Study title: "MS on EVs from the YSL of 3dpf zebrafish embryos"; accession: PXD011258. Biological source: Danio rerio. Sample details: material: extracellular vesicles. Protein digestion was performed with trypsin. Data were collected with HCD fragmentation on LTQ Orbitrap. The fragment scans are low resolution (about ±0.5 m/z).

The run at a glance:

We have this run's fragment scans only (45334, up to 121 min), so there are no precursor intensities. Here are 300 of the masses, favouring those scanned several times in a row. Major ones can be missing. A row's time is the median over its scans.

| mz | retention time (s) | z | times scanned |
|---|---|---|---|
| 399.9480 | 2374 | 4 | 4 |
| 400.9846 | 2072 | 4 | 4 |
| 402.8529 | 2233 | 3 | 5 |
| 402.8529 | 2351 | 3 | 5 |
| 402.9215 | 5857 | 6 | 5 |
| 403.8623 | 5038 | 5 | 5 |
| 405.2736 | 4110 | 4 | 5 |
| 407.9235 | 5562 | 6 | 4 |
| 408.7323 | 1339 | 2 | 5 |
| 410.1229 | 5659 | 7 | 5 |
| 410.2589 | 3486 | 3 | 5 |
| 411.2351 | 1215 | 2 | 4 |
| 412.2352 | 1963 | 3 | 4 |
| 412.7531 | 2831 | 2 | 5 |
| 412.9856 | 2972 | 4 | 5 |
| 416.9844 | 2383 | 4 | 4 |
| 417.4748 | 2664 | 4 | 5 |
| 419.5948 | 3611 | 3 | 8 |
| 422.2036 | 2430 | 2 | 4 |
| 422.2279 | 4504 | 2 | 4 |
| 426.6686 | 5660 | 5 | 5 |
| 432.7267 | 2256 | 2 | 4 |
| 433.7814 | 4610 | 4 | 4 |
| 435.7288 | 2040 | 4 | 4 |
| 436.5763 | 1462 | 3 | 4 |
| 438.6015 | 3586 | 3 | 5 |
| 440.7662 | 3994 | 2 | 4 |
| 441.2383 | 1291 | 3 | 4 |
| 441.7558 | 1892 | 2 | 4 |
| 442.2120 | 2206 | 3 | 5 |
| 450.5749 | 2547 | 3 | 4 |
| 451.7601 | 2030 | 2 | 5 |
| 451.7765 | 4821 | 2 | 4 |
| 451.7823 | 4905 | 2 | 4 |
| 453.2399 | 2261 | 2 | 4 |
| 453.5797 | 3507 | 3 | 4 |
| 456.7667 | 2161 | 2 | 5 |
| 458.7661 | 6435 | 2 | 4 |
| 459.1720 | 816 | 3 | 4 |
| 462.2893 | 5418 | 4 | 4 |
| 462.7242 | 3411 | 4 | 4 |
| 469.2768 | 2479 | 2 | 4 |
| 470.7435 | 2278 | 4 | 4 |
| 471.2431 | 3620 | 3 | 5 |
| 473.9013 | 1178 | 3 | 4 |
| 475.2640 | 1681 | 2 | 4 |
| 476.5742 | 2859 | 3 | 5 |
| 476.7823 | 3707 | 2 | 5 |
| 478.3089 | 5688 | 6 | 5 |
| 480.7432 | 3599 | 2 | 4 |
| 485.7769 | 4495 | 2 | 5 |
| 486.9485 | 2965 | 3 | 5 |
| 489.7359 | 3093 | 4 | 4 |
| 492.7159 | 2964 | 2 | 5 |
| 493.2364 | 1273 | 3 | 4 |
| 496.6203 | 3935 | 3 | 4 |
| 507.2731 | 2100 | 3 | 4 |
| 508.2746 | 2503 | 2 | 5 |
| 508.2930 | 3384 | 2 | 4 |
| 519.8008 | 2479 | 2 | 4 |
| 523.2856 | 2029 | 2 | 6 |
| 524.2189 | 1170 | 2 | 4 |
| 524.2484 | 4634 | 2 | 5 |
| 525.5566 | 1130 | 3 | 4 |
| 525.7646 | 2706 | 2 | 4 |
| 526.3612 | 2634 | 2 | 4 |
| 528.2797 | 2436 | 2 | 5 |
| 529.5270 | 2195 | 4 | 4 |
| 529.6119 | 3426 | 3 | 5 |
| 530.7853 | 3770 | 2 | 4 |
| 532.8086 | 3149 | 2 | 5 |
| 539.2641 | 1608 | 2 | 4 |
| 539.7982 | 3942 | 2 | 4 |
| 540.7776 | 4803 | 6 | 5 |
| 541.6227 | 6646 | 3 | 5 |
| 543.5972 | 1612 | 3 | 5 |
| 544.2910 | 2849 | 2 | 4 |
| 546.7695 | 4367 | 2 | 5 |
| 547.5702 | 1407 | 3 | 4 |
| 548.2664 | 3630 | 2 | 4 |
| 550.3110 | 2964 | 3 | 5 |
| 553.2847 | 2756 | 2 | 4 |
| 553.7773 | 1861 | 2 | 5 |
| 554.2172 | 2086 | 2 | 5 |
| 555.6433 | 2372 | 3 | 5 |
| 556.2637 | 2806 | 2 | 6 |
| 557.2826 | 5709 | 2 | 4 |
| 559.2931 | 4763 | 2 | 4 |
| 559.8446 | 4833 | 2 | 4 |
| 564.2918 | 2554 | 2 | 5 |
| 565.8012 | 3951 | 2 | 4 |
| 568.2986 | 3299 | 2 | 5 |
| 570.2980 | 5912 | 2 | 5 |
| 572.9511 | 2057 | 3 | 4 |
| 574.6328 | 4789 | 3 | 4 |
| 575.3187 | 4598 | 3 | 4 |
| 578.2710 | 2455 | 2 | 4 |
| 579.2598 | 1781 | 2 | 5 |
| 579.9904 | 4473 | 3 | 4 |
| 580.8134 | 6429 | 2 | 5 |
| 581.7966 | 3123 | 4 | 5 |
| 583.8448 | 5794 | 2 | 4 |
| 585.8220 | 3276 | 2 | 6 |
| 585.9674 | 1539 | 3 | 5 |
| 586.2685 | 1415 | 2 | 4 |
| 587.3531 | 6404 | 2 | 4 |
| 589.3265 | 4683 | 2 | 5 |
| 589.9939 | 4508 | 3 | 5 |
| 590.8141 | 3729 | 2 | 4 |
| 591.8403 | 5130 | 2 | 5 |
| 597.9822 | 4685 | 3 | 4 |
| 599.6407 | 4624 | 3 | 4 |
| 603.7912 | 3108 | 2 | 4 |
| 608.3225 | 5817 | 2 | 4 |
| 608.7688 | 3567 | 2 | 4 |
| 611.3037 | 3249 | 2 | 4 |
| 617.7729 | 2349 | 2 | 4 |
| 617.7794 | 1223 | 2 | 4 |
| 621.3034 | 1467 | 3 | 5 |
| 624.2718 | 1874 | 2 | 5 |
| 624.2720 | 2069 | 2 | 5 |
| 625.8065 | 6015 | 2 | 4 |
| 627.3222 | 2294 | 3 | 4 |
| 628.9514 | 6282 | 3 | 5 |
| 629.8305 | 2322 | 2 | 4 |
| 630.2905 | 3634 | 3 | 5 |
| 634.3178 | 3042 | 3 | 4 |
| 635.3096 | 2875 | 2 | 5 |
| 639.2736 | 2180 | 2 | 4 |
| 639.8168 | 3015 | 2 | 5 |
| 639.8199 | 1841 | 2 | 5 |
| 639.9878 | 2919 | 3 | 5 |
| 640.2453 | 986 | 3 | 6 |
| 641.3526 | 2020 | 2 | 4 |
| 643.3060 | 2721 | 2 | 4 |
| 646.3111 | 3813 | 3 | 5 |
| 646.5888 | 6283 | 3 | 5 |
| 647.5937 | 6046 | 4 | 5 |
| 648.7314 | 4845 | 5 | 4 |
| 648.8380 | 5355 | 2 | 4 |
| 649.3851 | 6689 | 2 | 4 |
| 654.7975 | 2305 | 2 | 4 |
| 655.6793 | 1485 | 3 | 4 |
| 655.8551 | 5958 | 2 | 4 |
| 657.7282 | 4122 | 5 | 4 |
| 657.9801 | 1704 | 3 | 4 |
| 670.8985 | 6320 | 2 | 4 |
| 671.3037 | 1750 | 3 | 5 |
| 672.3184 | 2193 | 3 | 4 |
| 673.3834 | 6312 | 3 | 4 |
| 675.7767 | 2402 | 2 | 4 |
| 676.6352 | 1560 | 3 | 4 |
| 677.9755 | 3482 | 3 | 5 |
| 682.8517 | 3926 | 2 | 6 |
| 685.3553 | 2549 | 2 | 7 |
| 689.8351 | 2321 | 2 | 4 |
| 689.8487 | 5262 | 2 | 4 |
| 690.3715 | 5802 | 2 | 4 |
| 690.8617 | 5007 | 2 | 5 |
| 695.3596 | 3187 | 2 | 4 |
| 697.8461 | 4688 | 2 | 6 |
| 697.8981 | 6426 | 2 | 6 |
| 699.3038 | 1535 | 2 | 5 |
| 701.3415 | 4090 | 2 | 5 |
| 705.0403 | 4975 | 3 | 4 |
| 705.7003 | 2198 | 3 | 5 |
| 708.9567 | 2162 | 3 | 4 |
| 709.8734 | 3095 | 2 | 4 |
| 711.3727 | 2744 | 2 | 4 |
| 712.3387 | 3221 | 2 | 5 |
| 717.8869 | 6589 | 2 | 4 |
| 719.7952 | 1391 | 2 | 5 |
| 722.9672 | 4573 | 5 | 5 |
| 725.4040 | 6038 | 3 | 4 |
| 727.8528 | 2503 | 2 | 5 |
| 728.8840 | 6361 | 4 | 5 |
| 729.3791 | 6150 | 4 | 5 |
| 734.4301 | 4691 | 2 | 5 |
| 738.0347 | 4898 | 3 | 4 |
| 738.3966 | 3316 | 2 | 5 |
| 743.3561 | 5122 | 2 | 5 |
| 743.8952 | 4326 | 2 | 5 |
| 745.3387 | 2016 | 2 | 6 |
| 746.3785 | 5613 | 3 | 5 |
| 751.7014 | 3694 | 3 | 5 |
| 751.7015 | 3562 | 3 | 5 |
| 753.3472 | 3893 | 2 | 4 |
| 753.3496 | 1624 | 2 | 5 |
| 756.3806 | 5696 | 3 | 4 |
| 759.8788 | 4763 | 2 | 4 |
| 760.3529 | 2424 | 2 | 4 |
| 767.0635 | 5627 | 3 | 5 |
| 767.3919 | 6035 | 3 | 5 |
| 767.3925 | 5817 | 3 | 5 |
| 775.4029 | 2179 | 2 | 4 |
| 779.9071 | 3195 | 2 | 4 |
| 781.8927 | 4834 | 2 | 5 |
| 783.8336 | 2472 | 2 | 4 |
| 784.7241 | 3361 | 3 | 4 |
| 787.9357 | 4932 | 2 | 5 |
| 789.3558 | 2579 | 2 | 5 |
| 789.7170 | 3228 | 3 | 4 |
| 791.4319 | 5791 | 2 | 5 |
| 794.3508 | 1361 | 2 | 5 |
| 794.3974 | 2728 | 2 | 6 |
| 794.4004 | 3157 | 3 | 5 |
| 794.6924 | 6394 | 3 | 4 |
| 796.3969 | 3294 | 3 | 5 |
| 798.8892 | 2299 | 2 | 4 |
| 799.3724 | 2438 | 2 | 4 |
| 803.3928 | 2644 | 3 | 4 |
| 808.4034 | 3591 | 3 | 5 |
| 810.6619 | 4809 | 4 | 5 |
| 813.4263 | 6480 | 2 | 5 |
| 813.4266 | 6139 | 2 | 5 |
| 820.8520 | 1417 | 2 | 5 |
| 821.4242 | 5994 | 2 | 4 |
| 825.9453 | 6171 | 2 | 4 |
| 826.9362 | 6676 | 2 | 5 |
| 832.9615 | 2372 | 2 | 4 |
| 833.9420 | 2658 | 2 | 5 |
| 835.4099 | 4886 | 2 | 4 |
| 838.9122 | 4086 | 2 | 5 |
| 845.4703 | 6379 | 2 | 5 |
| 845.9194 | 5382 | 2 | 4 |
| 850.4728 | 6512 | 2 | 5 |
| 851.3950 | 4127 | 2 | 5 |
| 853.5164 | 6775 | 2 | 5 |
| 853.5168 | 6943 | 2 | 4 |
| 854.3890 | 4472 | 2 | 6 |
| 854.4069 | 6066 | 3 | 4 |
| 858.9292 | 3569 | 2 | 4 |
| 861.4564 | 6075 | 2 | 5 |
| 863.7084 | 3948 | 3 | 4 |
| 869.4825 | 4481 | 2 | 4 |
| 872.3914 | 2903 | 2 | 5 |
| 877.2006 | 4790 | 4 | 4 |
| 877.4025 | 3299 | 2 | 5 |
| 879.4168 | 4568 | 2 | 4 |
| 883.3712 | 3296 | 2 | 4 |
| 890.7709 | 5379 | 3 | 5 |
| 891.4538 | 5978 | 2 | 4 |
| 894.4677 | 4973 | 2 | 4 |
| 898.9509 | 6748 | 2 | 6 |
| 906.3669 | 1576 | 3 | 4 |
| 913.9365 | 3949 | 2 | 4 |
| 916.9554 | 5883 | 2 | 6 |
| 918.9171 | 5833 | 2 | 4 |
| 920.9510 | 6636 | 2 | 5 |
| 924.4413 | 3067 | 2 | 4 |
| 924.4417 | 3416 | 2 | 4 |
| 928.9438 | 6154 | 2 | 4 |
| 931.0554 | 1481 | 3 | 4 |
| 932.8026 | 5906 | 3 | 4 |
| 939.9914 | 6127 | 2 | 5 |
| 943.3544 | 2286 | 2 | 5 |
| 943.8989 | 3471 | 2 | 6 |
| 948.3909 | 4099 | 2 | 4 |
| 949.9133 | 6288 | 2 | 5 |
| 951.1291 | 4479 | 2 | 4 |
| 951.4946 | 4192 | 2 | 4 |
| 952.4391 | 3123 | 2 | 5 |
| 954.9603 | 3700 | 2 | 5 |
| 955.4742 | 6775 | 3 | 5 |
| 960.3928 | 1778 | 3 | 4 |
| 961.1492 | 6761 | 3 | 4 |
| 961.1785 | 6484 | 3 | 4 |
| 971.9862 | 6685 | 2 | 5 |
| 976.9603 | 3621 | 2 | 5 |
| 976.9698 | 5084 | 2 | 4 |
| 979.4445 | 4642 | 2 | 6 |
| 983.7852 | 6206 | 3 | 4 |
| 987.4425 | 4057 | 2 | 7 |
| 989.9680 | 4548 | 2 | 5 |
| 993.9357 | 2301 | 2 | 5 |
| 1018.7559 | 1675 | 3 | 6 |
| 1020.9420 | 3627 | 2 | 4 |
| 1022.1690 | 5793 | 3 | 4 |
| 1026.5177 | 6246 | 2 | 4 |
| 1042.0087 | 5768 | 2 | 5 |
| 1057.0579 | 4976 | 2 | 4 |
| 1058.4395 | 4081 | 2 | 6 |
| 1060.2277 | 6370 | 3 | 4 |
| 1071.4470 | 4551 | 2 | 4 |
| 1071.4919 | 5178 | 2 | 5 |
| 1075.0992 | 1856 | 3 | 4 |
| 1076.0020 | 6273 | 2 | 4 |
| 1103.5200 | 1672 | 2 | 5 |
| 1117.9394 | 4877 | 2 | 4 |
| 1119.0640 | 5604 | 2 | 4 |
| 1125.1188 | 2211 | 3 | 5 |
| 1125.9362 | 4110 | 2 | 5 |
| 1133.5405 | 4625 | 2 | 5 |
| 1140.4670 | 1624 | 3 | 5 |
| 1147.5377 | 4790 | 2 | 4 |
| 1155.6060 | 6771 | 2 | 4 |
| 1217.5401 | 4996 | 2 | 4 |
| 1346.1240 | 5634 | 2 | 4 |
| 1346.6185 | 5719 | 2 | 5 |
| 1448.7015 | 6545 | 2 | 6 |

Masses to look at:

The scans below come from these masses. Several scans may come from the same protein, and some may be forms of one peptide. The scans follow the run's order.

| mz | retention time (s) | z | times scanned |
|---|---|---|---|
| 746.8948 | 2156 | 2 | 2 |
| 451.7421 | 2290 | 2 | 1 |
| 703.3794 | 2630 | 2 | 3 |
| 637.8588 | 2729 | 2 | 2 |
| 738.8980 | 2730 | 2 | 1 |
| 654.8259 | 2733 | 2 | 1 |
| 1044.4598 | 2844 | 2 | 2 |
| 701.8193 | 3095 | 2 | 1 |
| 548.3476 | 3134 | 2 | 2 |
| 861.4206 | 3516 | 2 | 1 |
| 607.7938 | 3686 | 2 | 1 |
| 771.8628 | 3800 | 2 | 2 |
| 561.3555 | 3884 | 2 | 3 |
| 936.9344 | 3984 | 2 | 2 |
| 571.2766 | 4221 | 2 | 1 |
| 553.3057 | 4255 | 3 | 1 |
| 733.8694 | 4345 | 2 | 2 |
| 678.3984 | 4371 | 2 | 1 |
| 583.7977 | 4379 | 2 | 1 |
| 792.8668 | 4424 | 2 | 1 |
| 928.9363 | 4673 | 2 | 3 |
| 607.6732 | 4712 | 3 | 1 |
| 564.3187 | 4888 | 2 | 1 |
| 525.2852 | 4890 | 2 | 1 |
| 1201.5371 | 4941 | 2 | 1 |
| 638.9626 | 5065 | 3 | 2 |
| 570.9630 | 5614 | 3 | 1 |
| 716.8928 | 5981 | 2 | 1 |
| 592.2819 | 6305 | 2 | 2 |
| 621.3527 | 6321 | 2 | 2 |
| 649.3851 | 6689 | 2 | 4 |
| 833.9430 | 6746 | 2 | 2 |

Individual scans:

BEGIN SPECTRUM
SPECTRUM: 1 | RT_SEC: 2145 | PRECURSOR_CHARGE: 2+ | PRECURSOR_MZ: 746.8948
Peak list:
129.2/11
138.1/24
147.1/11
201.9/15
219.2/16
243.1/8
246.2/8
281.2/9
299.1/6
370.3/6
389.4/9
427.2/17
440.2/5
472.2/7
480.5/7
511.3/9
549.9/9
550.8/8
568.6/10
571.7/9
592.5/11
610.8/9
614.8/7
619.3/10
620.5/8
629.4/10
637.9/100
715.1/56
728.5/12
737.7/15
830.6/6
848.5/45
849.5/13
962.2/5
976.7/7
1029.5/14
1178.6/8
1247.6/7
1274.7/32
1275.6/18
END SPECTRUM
Peaks accounted for: 147.1 (y1), 246.2 (y2), 848.5 (y8), 976.7 (y9), 1274.7 (y12), 637.9 (y12^2+), 219.2 (b2), 1247.6 (b12), 129.2 (y1-18), 830.6 (y8-18), 299.1 (b3-17), 737.7 (parent-18^2+), 849.5 (y8 13C), 1275.6 (y12 13C)
Likeliest peptide: AM[Oxidation]PSNKPLASAYVK
Estimated probability: 99%

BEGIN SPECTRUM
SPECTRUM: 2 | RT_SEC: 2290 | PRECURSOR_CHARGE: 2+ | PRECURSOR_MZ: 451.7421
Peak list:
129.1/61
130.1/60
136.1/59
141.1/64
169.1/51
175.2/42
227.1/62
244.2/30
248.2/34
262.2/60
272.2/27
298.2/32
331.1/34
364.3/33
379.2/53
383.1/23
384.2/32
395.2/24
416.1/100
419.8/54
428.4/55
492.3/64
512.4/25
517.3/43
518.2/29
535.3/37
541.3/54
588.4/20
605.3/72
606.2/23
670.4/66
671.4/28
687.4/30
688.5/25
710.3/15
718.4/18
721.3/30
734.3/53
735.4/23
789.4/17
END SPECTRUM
Peaks accounted for: 175.2 (y1), 379.2 (y3), 492.3 (y4), 605.3 (y5), 734.3 (y6), 169.1 (b2), 298.2 (b3), 710.3 (b7-18), 141.1 (a2), 606.2 (y5 13C), 735.4 (y6 13C)
Likeliest peptide: APEIIGM[Oxidation]R
Estimated probability: 99%

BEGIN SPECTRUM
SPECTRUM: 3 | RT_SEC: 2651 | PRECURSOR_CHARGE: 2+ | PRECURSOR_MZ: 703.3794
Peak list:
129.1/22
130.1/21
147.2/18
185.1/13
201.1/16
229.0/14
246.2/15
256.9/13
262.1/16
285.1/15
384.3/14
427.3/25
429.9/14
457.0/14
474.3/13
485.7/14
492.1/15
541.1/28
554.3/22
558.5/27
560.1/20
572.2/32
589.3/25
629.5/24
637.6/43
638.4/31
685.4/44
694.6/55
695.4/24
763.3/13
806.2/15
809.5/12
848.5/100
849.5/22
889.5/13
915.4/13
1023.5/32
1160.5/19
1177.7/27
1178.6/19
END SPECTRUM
Against scan 1, this peptide measures about 87.03 Da lighter. Shared peaks include scan 1's y1, y2 and y8. Moved by the same mass: scan 1's b12 to 1160.5 (b11 here).
Peaks accounted for: 147.2 (y1), 246.2 (y2), 638.4 (y6), 848.5 (y8), 1177.7 (y11), 589.3 (y11^2+), 229.0 (b2), 558.5 (b5), 1160.5 (b11), 129.1 (y1-18), 201.1 (a2), 694.6 (parent-18^2+), 849.5 (y8 13C), 1178.6 (y11 13C)
Likeliest peptide: MPSNKPLASAYVK
Estimated probability: 99%

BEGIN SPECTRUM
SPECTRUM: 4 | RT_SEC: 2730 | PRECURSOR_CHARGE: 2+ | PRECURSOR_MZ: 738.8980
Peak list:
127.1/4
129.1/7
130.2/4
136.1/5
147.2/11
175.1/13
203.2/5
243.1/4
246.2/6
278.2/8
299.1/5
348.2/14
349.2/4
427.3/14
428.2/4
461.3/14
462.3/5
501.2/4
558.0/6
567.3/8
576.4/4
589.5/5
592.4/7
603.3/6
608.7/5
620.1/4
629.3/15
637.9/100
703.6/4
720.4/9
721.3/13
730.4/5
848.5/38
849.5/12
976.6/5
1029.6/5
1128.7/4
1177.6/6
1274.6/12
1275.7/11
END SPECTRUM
Relative to scan 1, the neutral mass is about 15.99 Da lighter. Recurring here: scan 1's y1, y2, y8, y9, y12 and y12^2+. Moved by the same mass: scan 1's b2 to 203.2.
Peaks accounted for: 147.2 (y1), 246.2 (y2), 567.3 (y5), 848.5 (y8), 976.6 (y9), 1177.6 (y11), 589.5 (y11^2+), 1274.6 (y12), 637.9 (y12^2+), 703.6 (y13^2+), 203.2 (b2), 501.2 (b5), 629.3 (b6), 129.1 (y1-18), 175.1 (a2), 136.1 (imm Y), 849.5 (y8 13C), 1275.7 (y12 13C)
Likeliest peptide: AMPSNKPLASAYVK
Estimated probability: 99%

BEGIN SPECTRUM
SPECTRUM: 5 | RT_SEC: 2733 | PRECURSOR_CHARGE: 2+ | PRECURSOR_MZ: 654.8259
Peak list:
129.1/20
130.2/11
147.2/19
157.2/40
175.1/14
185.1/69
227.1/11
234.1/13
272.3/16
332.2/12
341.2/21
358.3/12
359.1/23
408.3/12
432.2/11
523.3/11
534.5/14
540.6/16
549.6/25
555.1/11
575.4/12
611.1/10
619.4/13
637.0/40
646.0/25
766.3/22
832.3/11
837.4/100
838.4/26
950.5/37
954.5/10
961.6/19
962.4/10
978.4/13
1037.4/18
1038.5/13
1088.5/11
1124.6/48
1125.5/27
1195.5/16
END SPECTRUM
Peaks accounted for: 147.2 (y1), 408.3 (y3), 523.3 (y4), 637.0 (y5), 766.3 (y6), 837.4 (y7), 950.5 (y8), 1037.4 (y9), 1124.6 (y10), 1195.5 (y11), 185.1 (b2), 272.3 (b3), 359.1 (b4), 129.1 (y1-18), 341.2 (b4-18), 157.2 (a2), 646.0 (parent-18^2+), 838.4 (y7 13C), 1038.5 (y9 13C), 1125.5 (y10 13C)
Likeliest peptide: IASSIAENDNFK
Estimated probability: 99%

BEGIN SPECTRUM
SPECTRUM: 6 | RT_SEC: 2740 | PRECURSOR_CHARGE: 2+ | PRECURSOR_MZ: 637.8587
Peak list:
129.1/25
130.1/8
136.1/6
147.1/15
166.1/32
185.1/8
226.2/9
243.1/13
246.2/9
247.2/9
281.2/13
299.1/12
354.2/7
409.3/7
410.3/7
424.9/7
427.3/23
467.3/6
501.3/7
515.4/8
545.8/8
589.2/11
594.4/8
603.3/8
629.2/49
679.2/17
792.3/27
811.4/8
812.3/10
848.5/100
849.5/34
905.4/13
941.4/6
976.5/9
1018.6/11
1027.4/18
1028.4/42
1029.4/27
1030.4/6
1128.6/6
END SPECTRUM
Compared with scan 3, this peptide measures about 131.04 Da lighter. Recurring here: scan 3's y1, y2 and y8. Moved by the same mass: scan 3's b5 to 427.3 (b4 here).
Peaks accounted for: 147.1 (y1), 246.2 (y2), 848.5 (y8), 976.5 (y9), 545.8 (y10^2+), 185.1 (b2), 299.1 (b3), 427.3 (b4), 515.4 (b10^2+), 1128.6 (b11), 129.1 (y1-18), 281.2 (b3-18), 410.3 (b4-17), 629.2 (parent-18^2+), 136.1 (imm Y), 849.5 (y8 13C)
Likeliest peptide: PSNKPLASAYVK
Estimated probability: 99%

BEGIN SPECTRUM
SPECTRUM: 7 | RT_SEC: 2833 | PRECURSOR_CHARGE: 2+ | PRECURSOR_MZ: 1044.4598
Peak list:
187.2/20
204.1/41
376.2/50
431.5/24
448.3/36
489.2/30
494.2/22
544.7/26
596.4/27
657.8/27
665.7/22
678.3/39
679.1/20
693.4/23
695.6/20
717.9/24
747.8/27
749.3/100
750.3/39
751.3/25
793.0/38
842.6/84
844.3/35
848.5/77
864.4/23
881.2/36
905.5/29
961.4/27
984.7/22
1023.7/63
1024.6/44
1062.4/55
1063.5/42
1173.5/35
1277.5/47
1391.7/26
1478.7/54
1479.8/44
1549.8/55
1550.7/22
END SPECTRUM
Peaks accounted for: 204.1 (y2), 678.3 (y6), 749.3 (y7), 848.5 (y8), 961.4 (y9), 1062.4 (y10), 1277.5 (y12), 1391.7 (y13), 1478.7 (y14), 1549.8 (y15), 376.2 (b3), 1173.5 (y11-17), 881.2 (b8-17), 750.3 (y7 13C), 1063.5 (y10 13C), 1479.8 (y14 13C), 1550.7 (y15 13C)
Likeliest peptide: TNC[Carbamidomethyl]YASNSQTLVANAC[Carbamidomethyl]EGK
Estimated probability: 99%

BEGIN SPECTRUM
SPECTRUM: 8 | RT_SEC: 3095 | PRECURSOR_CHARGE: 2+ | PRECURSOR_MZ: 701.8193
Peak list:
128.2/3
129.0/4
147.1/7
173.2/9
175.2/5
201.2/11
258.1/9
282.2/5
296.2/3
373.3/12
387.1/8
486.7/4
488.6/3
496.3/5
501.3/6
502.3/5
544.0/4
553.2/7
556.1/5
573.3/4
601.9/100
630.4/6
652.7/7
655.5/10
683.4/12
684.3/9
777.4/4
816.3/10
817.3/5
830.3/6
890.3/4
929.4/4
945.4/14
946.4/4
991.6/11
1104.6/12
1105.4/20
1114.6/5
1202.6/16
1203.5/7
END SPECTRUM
Peaks accounted for: 147.1 (y1), 373.3 (y3), 501.3 (y4), 630.4 (y5), 816.3 (y6), 945.4 (y7), 1105.4 (y8), 553.2 (y8^2+), 1202.6 (y9), 601.9 (y9^2+), 201.2 (b2), 173.2 (a2), 817.3 (y6 13C), 946.4 (y7 13C), 1203.5 (y9 13C)
Likeliest peptide: ISPC[Carbamidomethyl]EWEQPEK
Estimated probability: 99%

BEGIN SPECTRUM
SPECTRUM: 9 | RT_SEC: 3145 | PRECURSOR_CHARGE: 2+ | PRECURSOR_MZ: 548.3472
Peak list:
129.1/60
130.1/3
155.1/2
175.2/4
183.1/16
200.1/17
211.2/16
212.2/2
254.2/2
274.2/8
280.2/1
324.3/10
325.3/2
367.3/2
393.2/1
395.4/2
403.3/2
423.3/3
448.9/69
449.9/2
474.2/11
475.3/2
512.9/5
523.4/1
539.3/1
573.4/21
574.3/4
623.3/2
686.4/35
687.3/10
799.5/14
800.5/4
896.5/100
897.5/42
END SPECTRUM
Peaks accounted for: 175.2 (y1), 274.2 (y2), 403.3 (y3), 474.2 (y4), 573.4 (y5), 686.4 (y6), 799.5 (y7), 896.5 (y8), 448.9 (y8^2+), 512.9 (y9^2+), 200.1 (b2), 523.4 (b5), 183.1 (b2-17), 393.2 (b4-17), 475.3 (y4 13C), 574.3 (y5 13C), 687.3 (y6 13C), 800.5 (y7 13C), 897.5 (y8 13C)
Likeliest peptide: AKPLLVAEVR
Estimated probability: 99%

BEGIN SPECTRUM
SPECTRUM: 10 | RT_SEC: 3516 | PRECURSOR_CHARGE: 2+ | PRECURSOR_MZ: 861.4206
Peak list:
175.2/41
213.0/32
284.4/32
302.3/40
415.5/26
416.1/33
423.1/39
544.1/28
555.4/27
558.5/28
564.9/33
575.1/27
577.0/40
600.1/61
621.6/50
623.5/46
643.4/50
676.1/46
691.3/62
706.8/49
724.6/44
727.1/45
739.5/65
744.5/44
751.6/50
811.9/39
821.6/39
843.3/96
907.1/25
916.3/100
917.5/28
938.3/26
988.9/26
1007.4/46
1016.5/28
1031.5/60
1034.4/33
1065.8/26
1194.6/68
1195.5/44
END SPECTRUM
Peaks accounted for: 916.3 (y9), 1031.5 (y10), 1194.6 (y11), 213.0 (b2-18), 691.3 (y7 or b6), 917.5 (y9 13C), 1195.5 (y11 13C)
Likeliest peptide: ETALLYDPQTSANGNK
Estimated probability: 90%

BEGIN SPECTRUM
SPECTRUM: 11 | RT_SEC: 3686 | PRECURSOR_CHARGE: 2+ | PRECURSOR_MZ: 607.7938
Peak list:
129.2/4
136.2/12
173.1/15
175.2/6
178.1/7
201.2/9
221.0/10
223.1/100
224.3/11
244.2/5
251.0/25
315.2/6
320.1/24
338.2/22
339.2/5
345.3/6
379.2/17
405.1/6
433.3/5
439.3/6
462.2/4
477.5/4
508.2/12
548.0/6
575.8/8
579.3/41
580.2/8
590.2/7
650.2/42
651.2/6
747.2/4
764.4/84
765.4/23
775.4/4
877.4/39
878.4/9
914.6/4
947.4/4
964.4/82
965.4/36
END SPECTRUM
Peaks accounted for: 175.2 (y1), 379.2 (y3), 508.2 (y4), 579.3 (y5), 650.2 (y6), 764.4 (y7), 877.4 (y8), 439.3 (y8^2+), 964.4 (y9), 251.0 (b2), 338.2 (b3), 747.2 (y7-17), 947.4 (y9-17), 320.1 (b3-18), 433.3 (b4-18), 223.1 (a2), 136.2 (imm Y), 580.2 (y5 13C), 651.2 (y6 13C), 765.4 (y7 13C), 878.4 (y8 13C), 965.4 (y9 13C)
Likeliest peptide: SYSLNAAEGFR
Estimated probability: 99%

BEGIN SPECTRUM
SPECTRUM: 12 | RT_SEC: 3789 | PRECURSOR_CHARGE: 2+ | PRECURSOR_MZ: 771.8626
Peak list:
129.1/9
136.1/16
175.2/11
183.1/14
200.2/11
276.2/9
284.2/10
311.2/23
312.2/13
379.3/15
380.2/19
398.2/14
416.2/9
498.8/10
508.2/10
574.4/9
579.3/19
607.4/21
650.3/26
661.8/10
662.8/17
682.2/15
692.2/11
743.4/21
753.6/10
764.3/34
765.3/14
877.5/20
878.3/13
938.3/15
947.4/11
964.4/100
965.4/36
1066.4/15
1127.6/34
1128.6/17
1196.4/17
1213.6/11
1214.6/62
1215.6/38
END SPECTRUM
Compared with scan 11, the neutral mass is about 328.14 Da heavier. Shared peaks include that scan's y1, y3, y4, y6, y7 and y8.
Peaks accounted for: 175.2 (y1), 379.3 (y3), 508.2 (y4), 650.3 (y6), 764.3 (y7), 877.5 (y8), 1127.6 (y10), 1214.6 (y11), 416.2 (b4), 662.8 (y12-18^2+), 183.1 (b2-18), 311.2 (b3-18), 398.2 (b4-18), 947.4 (b9-17), 579.3 (y5 or b5), 964.4 (y9 or b9), 136.1 (imm Y), 765.3 (y7 13C), 878.3 (y8 13C), 1128.6 (y10 13C), 1215.6 (y11 13C)
Likeliest peptide: EAQSYSLNAAEGFR
Estimated probability: 99%

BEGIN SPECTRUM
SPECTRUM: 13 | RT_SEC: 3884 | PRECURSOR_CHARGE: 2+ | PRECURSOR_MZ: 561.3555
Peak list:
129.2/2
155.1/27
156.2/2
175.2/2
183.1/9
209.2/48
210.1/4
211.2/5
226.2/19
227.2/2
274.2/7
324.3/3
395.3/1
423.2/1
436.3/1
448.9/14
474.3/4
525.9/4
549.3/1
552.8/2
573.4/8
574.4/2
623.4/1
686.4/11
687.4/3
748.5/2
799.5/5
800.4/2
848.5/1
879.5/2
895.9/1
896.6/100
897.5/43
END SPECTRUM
Compared with scan 9, the neutral mass is about 26.02 Da heavier. Shared peaks include scan 9's y1, y2, y4, y5, y6, y7, y8 and y8^2+. Shifted by that mass: scan 9's b2 to 226.2.
Peaks accounted for: 175.2 (y1), 274.2 (y2), 474.3 (y4), 573.4 (y5), 686.4 (y6), 799.5 (y7), 896.6 (y8), 448.9 (y8^2+), 226.2 (b2), 436.3 (b4), 209.2 (b2-17), 574.4 (y5 13C), 687.4 (y6 13C), 800.4 (y7 13C), 897.5 (y8 13C)
Likeliest peptide: [Delta:H(2)C(2)]-AKPLLVAEVR
Estimated probability: 70%

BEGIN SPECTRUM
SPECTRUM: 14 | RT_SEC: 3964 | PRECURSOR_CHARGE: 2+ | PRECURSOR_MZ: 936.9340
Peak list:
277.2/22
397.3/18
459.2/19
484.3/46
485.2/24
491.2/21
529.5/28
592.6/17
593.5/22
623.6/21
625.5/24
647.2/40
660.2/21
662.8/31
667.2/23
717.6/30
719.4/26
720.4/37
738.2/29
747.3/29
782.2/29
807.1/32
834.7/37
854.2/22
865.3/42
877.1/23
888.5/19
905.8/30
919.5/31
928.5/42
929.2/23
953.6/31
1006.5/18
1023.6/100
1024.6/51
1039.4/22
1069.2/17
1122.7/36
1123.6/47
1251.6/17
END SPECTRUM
Peaks accounted for: 397.3 (y3), 484.3 (y4), 647.2 (y5), 865.3 (y7), 1023.6 (y9), 1122.7 (y10), 277.2 (b2), 1006.5 (y9-17), 1024.6 (y9 13C)
Likeliest peptide: M[Oxidation]ETNMQVASFAYSHIK
Estimated probability: 55%
Alternative assignments: METNM[Oxidation]QVASFAYSHIK (confidence 45%)
Same sequence; the site is what is uncertain.

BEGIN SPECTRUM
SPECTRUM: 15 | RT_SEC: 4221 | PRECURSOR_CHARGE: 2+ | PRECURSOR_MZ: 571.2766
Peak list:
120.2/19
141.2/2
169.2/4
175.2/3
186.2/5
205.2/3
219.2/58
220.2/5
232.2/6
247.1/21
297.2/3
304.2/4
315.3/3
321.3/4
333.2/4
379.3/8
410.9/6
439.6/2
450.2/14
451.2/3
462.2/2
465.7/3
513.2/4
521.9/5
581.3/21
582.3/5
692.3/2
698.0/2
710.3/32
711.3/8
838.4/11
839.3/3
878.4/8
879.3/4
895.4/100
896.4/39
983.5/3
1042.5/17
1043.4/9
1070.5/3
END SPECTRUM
Peaks accounted for: 175.2 (y1), 232.2 (y2), 379.3 (y3), 450.2 (y4), 581.3 (y5), 710.3 (y6), 838.4 (y7), 895.4 (y8), 1042.5 (y9), 521.9 (y9^2+), 247.1 (b2), 304.2 (b3), 878.4 (y8-17), 219.2 (a2), 120.2 (imm F), 451.2 (y4 13C), 582.3 (y5 13C), 711.3 (y6 13C), 839.3 (y7 13C), 879.3 (y8-17 13C), 896.4 (y8 13C), 1043.4 (y9 13C)
Likeliest peptide: VFGQEMAFGR
Estimated probability: 99%

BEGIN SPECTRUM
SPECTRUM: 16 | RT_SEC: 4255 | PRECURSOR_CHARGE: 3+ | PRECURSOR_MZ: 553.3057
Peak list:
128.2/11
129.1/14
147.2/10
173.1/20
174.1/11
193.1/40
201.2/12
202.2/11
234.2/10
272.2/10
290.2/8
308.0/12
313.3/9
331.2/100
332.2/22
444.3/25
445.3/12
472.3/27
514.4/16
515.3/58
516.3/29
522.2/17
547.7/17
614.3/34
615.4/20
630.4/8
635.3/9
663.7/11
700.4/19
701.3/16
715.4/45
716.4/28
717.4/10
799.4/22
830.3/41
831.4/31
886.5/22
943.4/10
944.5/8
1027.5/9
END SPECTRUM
Peaks accounted for: 147.2 (y1), 234.2 (y2), 331.2 (y3), 444.3 (y4), 515.3 (y5), 614.3 (y6), 308.0 (y6^2+), 715.4 (y7), 830.3 (b7), 943.4 (b8), 472.3 (b8^2+), 129.1 (y1-18), 1027.5 (b9-17), 313.3 (y3-18 or b3-18)
Likeliest peptide: NSEKELELTVALPSK
Estimated probability: 99%

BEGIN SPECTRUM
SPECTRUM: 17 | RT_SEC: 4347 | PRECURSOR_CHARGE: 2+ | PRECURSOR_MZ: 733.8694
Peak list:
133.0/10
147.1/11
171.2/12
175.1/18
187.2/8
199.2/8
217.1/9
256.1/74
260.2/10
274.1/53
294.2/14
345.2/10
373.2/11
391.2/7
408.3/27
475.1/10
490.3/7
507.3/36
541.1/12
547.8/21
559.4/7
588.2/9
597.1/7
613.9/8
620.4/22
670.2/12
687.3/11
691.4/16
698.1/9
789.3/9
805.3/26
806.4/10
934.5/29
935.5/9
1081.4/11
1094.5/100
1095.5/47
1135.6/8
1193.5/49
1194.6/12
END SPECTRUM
Peaks accounted for: 294.2 (y2), 408.3 (y3), 507.3 (y4), 620.4 (y5), 691.4 (y6), 805.3 (y7), 934.5 (y8), 1094.5 (y9), 547.8 (y9^2+), 1193.5 (y10), 175.1 (b2), 274.1 (b3), 373.2 (b4), 391.2 (y3-17), 490.3 (y4-17), 256.1 (b3-18), 345.2 (a4), 147.1 (y1 or a2), 806.4 (y7 13C), 935.5 (y8 13C), 1095.5 (y9 13C), 1194.6 (y10 13C)
Likeliest peptide: SSVVC[Carbamidomethyl]ENAIVNFK
Estimated probability: 99%

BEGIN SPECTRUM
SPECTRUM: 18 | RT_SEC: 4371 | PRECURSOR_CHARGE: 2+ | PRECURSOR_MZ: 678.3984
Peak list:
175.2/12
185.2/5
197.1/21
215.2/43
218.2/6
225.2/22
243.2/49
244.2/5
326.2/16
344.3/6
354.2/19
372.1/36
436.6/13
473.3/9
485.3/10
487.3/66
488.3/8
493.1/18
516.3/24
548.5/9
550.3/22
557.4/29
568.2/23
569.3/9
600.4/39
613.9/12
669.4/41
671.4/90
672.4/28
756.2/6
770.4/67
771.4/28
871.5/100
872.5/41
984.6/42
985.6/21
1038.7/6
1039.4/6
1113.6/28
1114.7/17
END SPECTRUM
Peaks accounted for: 175.2 (y1), 487.3 (y4), 600.4 (y5), 671.4 (y6), 770.4 (y7), 871.5 (y8), 436.6 (y8^2+), 984.6 (y9), 493.1 (y9^2+), 1113.6 (y10), 557.4 (y10^2+), 613.9 (y11^2+), 243.2 (b2), 372.1 (b3), 485.3 (b4), 756.2 (b7), 548.5 (y10-18^2+), 225.2 (b2-18), 354.2 (b3-18), 568.2 (b5-18), 215.2 (a2), 344.3 (a3), 669.4 (parent-18^2+), 488.3 (y4 13C), 569.3 (b5-18 13C), 672.4 (y6 13C), 771.4 (y7 13C), 872.5 (y8 13C), 985.6 (y9 13C), 1114.7 (y10 13C)
Likeliest peptide: ELELTVALPSKR
Estimated probability: 99%

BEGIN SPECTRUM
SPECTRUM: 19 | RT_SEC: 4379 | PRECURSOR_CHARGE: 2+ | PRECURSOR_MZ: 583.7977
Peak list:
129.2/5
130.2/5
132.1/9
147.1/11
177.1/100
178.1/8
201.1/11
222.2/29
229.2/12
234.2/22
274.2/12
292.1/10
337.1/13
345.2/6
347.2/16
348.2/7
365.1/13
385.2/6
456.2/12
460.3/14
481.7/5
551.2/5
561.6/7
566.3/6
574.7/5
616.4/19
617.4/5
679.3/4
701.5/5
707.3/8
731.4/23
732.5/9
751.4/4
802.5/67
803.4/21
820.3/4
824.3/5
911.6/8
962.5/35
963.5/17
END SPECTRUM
Peaks accounted for: 147.1 (y1), 234.2 (y2), 347.2 (y3), 460.3 (y4), 616.4 (y6), 731.4 (y7), 802.5 (y8), 962.5 (y9), 481.7 (y9^2+), 365.1 (b2), 551.2 (b4), 707.3 (b6), 820.3 (b7), 129.2 (y1-18), 177.1 (a1), 337.1 (a2), 679.3 (a6), 574.7 (parent-18^2+), 617.4 (y6 13C), 732.5 (y7 13C), 803.4 (y8 13C), 963.5 (y9 13C)
Likeliest peptide: [Carbamidomethyl]-FC[Carbamidomethyl]ADGVLLSK
Estimated probability: 80%

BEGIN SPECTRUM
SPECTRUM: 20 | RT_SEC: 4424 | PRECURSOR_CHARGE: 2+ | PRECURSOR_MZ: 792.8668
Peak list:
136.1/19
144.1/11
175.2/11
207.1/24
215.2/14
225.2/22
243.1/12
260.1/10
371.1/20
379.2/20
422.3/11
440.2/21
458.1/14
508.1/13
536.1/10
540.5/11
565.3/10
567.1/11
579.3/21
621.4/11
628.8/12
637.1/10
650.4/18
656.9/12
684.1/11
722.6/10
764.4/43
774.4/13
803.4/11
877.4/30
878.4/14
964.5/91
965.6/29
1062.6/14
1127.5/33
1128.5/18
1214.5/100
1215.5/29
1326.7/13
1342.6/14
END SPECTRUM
Against scan 12, the neutral mass is about 42.01 Da heavier. Shared peaks include that scan's y1, y3, y4, y6, y7, y8, y10 and y11. Moved by the same mass: that scan's b4 to 458.1.
Peaks accounted for: 175.2 (y1), 379.2 (y3), 508.1 (y4), 579.3 (y5), 650.4 (y6), 764.4 (y7), 877.4 (y8), 964.5 (y9), 1127.5 (y10), 1214.5 (y11), 1342.6 (y12), 243.1 (b2), 371.1 (b3), 458.1 (b4), 621.4 (b5), 440.2 (b4-18), 803.4 (b7-18), 144.1 (a1), 215.2 (a2), 136.1 (imm Y), 878.4 (y8 13C), 965.6 (y9 13C), 1128.5 (y10 13C), 1215.5 (y11 13C)
Likeliest peptide: [Acetyl]-EAQSYSLNAAEGFR
Estimated probability: 85%

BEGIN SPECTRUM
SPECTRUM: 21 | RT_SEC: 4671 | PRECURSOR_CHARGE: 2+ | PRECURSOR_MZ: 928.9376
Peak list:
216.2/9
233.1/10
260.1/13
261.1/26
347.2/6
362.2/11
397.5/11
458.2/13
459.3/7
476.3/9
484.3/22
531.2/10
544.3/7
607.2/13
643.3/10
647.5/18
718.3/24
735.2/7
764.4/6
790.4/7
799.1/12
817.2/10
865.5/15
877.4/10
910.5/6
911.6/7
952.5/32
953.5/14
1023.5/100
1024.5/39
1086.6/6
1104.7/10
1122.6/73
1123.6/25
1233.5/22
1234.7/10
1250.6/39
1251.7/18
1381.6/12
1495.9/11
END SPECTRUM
Peaks accounted for: 260.1 (y2), 484.3 (y4), 647.5 (y5), 865.5 (y7), 952.5 (y8), 1023.5 (y9), 1122.6 (y10), 1250.6 (y11), 1381.6 (y12), 1495.9 (y13), 799.1 (y14^2+), 261.1 (b2), 362.2 (b3), 476.3 (b4), 607.2 (b5), 735.2 (b6), 1233.5 (y11-17), 458.2 (b4-18), 817.2 (b7-17), 233.1 (a2), 877.4 (a8), 718.3 (y6 or b6-17), 953.5 (y8 13C), 1024.5 (y9 13C), 1123.6 (y10 13C), 1234.7 (y11-17 13C), 1251.7 (y11 13C)
Likeliest peptide: METNMQVASFAYSHIK
Estimated probability: 99%

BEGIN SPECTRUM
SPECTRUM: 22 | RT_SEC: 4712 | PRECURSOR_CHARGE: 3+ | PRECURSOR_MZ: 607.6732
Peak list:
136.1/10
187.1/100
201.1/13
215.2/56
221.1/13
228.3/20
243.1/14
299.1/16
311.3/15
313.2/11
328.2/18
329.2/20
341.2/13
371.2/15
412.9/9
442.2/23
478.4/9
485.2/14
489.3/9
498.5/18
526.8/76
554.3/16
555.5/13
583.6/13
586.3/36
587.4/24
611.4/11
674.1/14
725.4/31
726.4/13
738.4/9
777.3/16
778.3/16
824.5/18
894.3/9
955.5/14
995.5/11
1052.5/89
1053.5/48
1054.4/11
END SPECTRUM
Peaks accounted for: 554.3 (y4), 611.4 (y5), 725.4 (y6), 824.5 (y7), 955.5 (y8), 478.4 (y8^2+), 1052.5 (y9), 526.8 (y9^2+), 583.6 (y10^2+), 215.2 (b2), 328.2 (b3), 738.4 (y13-18^2+), 187.1 (a2), 412.9 (y7^2+ or y11^3+), 674.1 (b13-18^2+ or y12-18^2+), 726.4 (y6 13C), 1053.5 (y9 13C)
Likeliest peptide: TIIEQALPMVNGPK[Carbamidomethyl]PR
Estimated probability: 40%

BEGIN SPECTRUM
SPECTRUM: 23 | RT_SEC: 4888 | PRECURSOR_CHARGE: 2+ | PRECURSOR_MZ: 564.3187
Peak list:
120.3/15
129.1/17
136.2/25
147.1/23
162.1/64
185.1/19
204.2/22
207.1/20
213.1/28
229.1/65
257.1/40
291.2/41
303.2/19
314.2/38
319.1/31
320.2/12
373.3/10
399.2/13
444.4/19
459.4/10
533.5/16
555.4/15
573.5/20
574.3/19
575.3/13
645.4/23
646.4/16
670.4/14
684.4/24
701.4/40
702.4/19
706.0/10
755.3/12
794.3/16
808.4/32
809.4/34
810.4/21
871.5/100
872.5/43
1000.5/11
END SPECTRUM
Peaks accounted for: 147.1 (y1), 373.3 (y3), 444.4 (y4), 573.5 (y5), 701.4 (y6), 871.5 (y8), 1000.5 (y9), 257.1 (b2), 314.2 (b3), 684.4 (b6), 755.3 (b7), 129.1 (y1-18), 229.1 (a2), 399.2 (a4), 702.4 (y6 13C), 872.5 (y8 13C)
Likeliest peptide: [Delta:H(2)C(2)]-TEGIQEALLK
Estimated probability: 85%

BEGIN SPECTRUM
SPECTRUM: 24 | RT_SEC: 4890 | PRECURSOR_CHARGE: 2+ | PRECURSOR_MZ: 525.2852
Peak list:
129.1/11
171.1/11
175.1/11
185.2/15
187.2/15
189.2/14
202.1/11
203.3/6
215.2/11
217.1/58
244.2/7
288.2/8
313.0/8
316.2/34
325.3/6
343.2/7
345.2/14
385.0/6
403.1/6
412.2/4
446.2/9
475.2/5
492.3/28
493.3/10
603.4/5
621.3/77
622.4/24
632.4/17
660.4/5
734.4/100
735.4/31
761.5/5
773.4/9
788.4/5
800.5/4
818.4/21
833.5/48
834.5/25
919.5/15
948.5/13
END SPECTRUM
Peaks accounted for: 175.1 (y1), 345.2 (y3), 492.3 (y4), 621.3 (y5), 734.4 (y6), 833.5 (y7), 948.5 (y8), 217.1 (b2), 316.2 (b3), 603.4 (y5-18), 412.2 (b4-17), 189.2 (a2), 288.2 (y2 or a3), 493.3 (y4 13C), 622.4 (y5 13C), 735.4 (y6 13C), 834.5 (y7 13C)
Likeliest peptide: TDVIEFGLR
Estimated probability: 99%

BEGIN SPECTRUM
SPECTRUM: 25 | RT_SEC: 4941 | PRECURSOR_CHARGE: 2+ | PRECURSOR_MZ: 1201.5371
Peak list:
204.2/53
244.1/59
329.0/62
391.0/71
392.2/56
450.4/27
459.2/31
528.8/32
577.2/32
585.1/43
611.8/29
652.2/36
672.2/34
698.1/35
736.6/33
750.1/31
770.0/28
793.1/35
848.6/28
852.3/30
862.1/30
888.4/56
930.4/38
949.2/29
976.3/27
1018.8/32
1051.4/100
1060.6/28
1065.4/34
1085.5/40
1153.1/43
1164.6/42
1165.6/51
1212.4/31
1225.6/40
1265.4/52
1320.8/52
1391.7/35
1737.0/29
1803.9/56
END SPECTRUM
Peaks accounted for: 577.2 (y5), 852.3 (y7), 1051.4 (y9), 1164.6 (y10), 1391.7 (y12), 244.1 (b2), 391.0 (b3), 949.2 (y16-18^2+), 848.6 (b7 or y14-18^2+)
Likeliest peptide: NEM[Oxidation]PISC[Carbamidomethyl]YQVLAQDC[Carbamidomethyl]TSELK
Estimated probability: 90%

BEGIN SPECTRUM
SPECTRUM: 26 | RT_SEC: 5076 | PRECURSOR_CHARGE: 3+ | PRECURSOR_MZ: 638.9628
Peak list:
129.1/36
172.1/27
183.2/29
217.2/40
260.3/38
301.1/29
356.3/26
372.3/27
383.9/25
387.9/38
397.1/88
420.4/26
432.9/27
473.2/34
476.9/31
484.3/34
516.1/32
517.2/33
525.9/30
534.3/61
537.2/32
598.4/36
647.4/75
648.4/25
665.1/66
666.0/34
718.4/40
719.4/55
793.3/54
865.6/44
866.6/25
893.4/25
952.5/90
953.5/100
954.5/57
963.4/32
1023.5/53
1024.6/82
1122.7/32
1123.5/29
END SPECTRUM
Relative to scan 21, the neutral mass is about 58.01 Da heavier. The peaks in common include scan 21's y2, y4, y5, y7, y8, y9 and y10. Moved by the same mass: that scan's b4 to 534.3, b5 to 665.1, b6 to 793.3.
Peaks accounted for: 260.3 (y2), 484.3 (y4), 647.4 (y5), 718.4 (y6), 865.6 (y7), 952.5 (y8), 476.9 (y8^2+), 1023.5 (y9), 1122.7 (y10), 534.3 (b4), 665.1 (b5), 793.3 (b6), 963.4 (b8), 525.9 (b9^2+), 129.1 (y1-18), 301.1 (b2-18), 516.1 (b4-18), 473.2 (b8-18^2+), 648.4 (y5 13C), 666.0 (b5 13C), 866.6 (y7 13C)
Likeliest peptide: [Acetyl]-M[Oxidation]ETNMQVASFAYSHIK
Estimated probability: 85%

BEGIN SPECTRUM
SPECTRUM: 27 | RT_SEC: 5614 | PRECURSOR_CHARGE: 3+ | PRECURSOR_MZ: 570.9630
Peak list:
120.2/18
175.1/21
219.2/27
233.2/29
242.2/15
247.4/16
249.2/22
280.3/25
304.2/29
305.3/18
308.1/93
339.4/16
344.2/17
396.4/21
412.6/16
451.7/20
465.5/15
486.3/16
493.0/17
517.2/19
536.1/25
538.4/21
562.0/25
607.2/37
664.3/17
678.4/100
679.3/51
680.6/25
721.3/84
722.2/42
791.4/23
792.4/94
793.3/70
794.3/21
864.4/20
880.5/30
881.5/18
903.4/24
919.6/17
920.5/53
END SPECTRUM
Peaks accounted for: 175.1 (y1), 664.3 (y5), 721.3 (y6), 792.4 (y7), 920.5 (y8), 308.1 (b2), 536.1 (b4), 607.2 (b5), 678.4 (b6), 791.4 (b7), 396.4 (b7^2+), 304.2 (y2 or b5^2+), 517.2 (y4 or y9^2+), 679.3 (b6 13C), 722.2 (y6 13C)
Likeliest peptide: H[Carbamidomethyl]IPMAALQAGFNVER
Estimated probability: 40%
Alternative assignments: [Carbamidomethyl]-HIPMAALQAGFNVER (confidence 25%)
Same sequence; the site is what is uncertain.

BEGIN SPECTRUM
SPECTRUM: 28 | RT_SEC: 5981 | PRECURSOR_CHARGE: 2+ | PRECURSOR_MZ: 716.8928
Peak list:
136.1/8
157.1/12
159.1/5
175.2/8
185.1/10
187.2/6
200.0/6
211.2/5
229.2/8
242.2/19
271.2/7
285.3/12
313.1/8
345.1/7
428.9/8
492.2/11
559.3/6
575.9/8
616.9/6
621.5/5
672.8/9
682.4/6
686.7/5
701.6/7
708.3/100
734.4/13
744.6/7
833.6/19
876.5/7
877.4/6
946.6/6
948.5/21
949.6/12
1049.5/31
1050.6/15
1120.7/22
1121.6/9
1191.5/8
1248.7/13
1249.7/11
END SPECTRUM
Compared with scan 24, this peptide measures about 383.22 Da heavier. Recurring here: scan 24's y1, y3, y4, y5, y6, y7 and y8.
Peaks accounted for: 175.2 (y1), 345.1 (y3), 492.2 (y4), 621.5 (y5), 734.4 (y6), 833.6 (y7), 948.5 (y8), 1049.5 (y9), 1120.7 (y10), 1191.5 (y11), 1248.7 (y12), 185.1 (b2), 242.2 (b3), 313.1 (b4), 271.2 (y2-17), 285.3 (a4), 157.1 (a2 or y1-18), 708.3 (parent-18^2+), 949.6 (y8 13C), 1050.6 (y9 13C), 1121.6 (y10 13C), 1249.7 (y12 13C)
Likeliest peptide: LAGAATDVIEFGLR
Estimated probability: 99%

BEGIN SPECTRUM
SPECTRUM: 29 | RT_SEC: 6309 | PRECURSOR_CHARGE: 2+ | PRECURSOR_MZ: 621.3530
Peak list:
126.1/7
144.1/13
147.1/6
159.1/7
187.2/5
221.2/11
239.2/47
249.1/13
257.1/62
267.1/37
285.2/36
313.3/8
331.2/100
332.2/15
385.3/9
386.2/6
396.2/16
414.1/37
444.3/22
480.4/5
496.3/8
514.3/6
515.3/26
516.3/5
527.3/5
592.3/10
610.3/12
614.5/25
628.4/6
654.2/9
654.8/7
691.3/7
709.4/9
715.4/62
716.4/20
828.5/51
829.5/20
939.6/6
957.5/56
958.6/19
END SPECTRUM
Compared with scan 16, this peptide measures about 416.20 Da lighter. The peaks in common include scan 16's y1, y3, y4, y5, y6 and y7. Shifted by that mass: scan 16's b7 to 414.1 (b3 here), b8 to 527.3 (b4 here).
Peaks accounted for: 147.1 (y1), 331.2 (y3), 444.3 (y4), 515.3 (y5), 614.5 (y6), 715.4 (y7), 828.5 (y8), 957.5 (y9), 285.2 (b2), 414.1 (b3), 527.3 (b4), 628.4 (b5), 313.3 (y3-18), 249.1 (y5-18^2+), 939.6 (y9-18), 267.1 (b2-18), 396.2 (b3-18), 610.3 (b5-18), 709.4 (b6-18), 144.1 (a1), 257.1 (a2), 516.3 (y5 13C), 716.4 (y7 13C), 829.5 (y8 13C), 958.6 (y9 13C)
Likeliest peptide: [Acetyl]-ELELTVALPSK
Estimated probability: 75%

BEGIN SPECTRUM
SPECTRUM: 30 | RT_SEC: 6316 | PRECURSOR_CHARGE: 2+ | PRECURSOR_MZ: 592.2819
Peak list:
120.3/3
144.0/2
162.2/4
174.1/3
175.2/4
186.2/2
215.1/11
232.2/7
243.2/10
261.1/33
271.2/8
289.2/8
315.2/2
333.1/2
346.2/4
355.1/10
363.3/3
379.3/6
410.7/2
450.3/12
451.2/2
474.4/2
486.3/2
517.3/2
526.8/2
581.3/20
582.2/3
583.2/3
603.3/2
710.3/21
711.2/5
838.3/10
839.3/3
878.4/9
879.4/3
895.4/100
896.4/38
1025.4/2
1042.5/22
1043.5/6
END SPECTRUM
Relative to scan 15, the neutral mass is about 42.01 Da heavier. Shared peaks include that scan's y2, y3, y4, y5, y6, y7, y8 and y9. Moved by the same mass: scan 15's b2 to 289.2, b3 to 346.2.
Peaks accounted for: 175.2 (y1), 232.2 (y2), 379.3 (y3), 450.3 (y4), 581.3 (y5), 710.3 (y6), 838.3 (y7), 895.4 (y8), 1042.5 (y9), 289.2 (b2), 346.2 (b3), 603.3 (b5), 215.1 (y2-17), 410.7 (y7-18^2+), 878.4 (y8-17), 1025.4 (y9-17), 271.2 (b2-18), 261.1 (a2), 120.3 (imm F), 451.2 (y4 13C), 582.2 (y5 13C), 711.2 (y6 13C), 839.3 (y7 13C), 879.4 (y8-17 13C), 896.4 (y8 13C), 1043.5 (y9 13C)
Likeliest peptide: [Acetyl]-VFGQEMAFGR
Estimated probability: 80%

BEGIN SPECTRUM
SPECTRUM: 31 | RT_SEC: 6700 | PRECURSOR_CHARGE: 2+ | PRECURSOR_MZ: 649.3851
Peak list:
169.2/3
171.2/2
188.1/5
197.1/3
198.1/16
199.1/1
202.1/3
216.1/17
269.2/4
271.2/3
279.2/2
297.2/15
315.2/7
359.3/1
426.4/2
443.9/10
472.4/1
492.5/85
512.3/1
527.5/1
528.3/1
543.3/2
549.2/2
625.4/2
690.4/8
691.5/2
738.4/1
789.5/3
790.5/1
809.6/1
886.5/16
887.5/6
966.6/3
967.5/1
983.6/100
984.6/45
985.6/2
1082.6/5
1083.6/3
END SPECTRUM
Peaks accounted for: 359.3 (y3), 472.4 (y4), 543.3 (y5), 690.4 (y6), 789.5 (y7), 886.5 (y8), 443.9 (y8^2+), 983.6 (y9), 492.5 (y9^2+), 1082.6 (y10), 216.1 (b2), 315.2 (b3), 966.6 (y9-17), 198.1 (b2-18), 297.2 (b3-18), 738.4 (b7-17), 188.1 (a2), 691.5 (y6 13C), 790.5 (y7 13C), 887.5 (y8 13C), 967.5 (y9-17 13C), 984.6 (y9 13C), 1083.6 (y10 13C)
Likeliest peptide: NTVPPVFAIIAR
Estimated probability: 99%

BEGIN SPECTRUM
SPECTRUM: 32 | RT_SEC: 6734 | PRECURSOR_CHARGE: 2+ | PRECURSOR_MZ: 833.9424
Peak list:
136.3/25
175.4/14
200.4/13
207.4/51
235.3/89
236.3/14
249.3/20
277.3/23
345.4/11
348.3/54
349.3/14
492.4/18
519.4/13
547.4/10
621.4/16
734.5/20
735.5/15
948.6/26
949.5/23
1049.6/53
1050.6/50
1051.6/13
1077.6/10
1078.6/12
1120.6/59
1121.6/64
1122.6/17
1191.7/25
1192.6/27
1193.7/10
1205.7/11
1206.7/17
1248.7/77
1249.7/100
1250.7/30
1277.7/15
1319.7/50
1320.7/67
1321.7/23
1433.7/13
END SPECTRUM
Compared with scan 28, this peptide measures about 234.10 Da heavier. Recurring here: scan 28's y4, y5, y6, y8, y9, y10, y11 and y12. Shifted by that mass: scan 28's b4 to 547.4 (b6 here).
Peaks accounted for: 175.4 (y1), 345.4 (y3), 492.4 (y4), 621.4 (y5), 734.5 (y6), 948.6 (y8), 1049.6 (y9), 1120.6 (y10), 1191.7 (y11), 1248.7 (y12), 1319.7 (y13), 235.3 (b2), 348.3 (b3), 547.4 (b6), 519.4 (a6)
Likeliest peptide: AYLAGAATDVIEFGLR
Estimated probability: 99%

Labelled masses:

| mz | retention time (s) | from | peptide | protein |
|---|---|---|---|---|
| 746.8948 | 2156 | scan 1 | AM[Oxidation]PSNKPLASAYVK | vtg2 |
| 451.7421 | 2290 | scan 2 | APEIIGM[Oxidation]R | si:ch211-251b21.1 |
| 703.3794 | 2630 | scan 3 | MPSNKPLASAYVK | vtg2 |
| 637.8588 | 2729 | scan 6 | PSNKPLASAYVK | vtg2 |
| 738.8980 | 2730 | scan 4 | AMPSNKPLASAYVK | vtg2 |
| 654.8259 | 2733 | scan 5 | IASSIAENDNFK | vtg2 |
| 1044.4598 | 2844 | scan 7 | TNC[Carbamidomethyl]YASNSQTLVANAC[Carbamidomethyl]EGK | a variant or close relative of si:dkeyp-46h3.6 |
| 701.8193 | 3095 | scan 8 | ISPC[Carbamidomethyl]EWEQPEK | si:ch211-251b21.1 |
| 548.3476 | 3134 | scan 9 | AKPLLVAEVR | vtg2 |
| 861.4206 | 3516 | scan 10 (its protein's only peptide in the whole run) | ETALLYDPQTSANGNK | anpepa (rests on one peptide) |
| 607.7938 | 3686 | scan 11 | SYSLNAAEGFR | si:ch211-251b21.1 |
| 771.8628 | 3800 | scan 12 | EAQSYSLNAAEGFR | si:ch211-251b21.1 |
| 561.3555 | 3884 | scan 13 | [Delta:H(2)C(2)]-AKPLLVAEVR (uncertain) | vtg2, if the peptide is right |
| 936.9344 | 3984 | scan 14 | M[Oxidation]ETNMQVASFAYSHIK (site uncertain) | vtg2 |
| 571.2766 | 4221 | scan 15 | VFGQEMAFGR | vtg2 |
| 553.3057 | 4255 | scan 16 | NSEKELELTVALPSK | vtg2 |
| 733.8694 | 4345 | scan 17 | SSVVC[Carbamidomethyl]ENAIVNFK | a variant or close relative of si:dkeyp-46h3.6 |
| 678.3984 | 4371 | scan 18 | ELELTVALPSKR | vtg2 |
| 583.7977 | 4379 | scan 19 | [Carbamidomethyl]-FC[Carbamidomethyl]ADGVLLSK (uncertain) | vtg2, if the peptide is right |
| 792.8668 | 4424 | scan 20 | [Acetyl]-EAQSYSLNAAEGFR | si:ch211-251b21.1 |
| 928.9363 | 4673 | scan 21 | METNMQVASFAYSHIK | vtg2 |
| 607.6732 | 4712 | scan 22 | TIIEQALPMVNGPK[Carbamidomethyl]PR (only a guess) | vtg2, if the peptide is right |
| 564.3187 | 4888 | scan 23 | [Delta:H(2)C(2)]-TEGIQEALLK | vtg2 |
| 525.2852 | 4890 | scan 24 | TDVIEFGLR | vtg2 |
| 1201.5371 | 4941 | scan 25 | NEM[Oxidation]PISC[Carbamidomethyl]YQVLAQDC[Carbamidomethyl]TSELK | vtg2 |
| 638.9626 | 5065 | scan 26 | [Acetyl]-M[Oxidation]ETNMQVASFAYSHIK | vtg2 |
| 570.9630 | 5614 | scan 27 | H[Carbamidomethyl]IPMAALQAGFNVER (only a guess) | vtg2, if the peptide is right |
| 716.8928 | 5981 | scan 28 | LAGAATDVIEFGLR | vtg2 |
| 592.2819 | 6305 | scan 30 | [Acetyl]-VFGQEMAFGR (uncertain) | vtg2, if the peptide is right |
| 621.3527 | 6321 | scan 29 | [Acetyl]-ELELTVALPSK (uncertain) | vtg2, if the peptide is right |
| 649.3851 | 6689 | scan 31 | NTVPPVFAIIAR | vtg2 |
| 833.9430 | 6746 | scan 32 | AYLAGAATDVIEFGLR | vtg2 |

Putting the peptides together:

- Scans 1, 3, 4, 5, 6, 9, 14, 15, 16, 18, 21, 23, 24, 25, 26, 28, 31 and 32: 15 peptides of Vitellogenin 2 (vtg2, Q1MTC4). These scans cover residues 577-592, 668-693, 719-742, 780-789, 1163-1174, 1201-1212, 1295-1310 and 1383-1402 of its 1631 residues. Scans 13, 19, 22, 27, 29 and 30 may belong here too.
- Scans 2, 8, 11, 12 and 20: 4 peptides of Glutamate receptor (si:ch211-251b21.1, B8JLR6). These scans cover residues 168-178, 288-301 and 330-337 of its 458 residues.
- Scans 7 and 17: 2 peptides of L-rhamnose-binding lectin CSL3 (si:dkeyp-46h3.6, A3KQ75) or of its close relatives.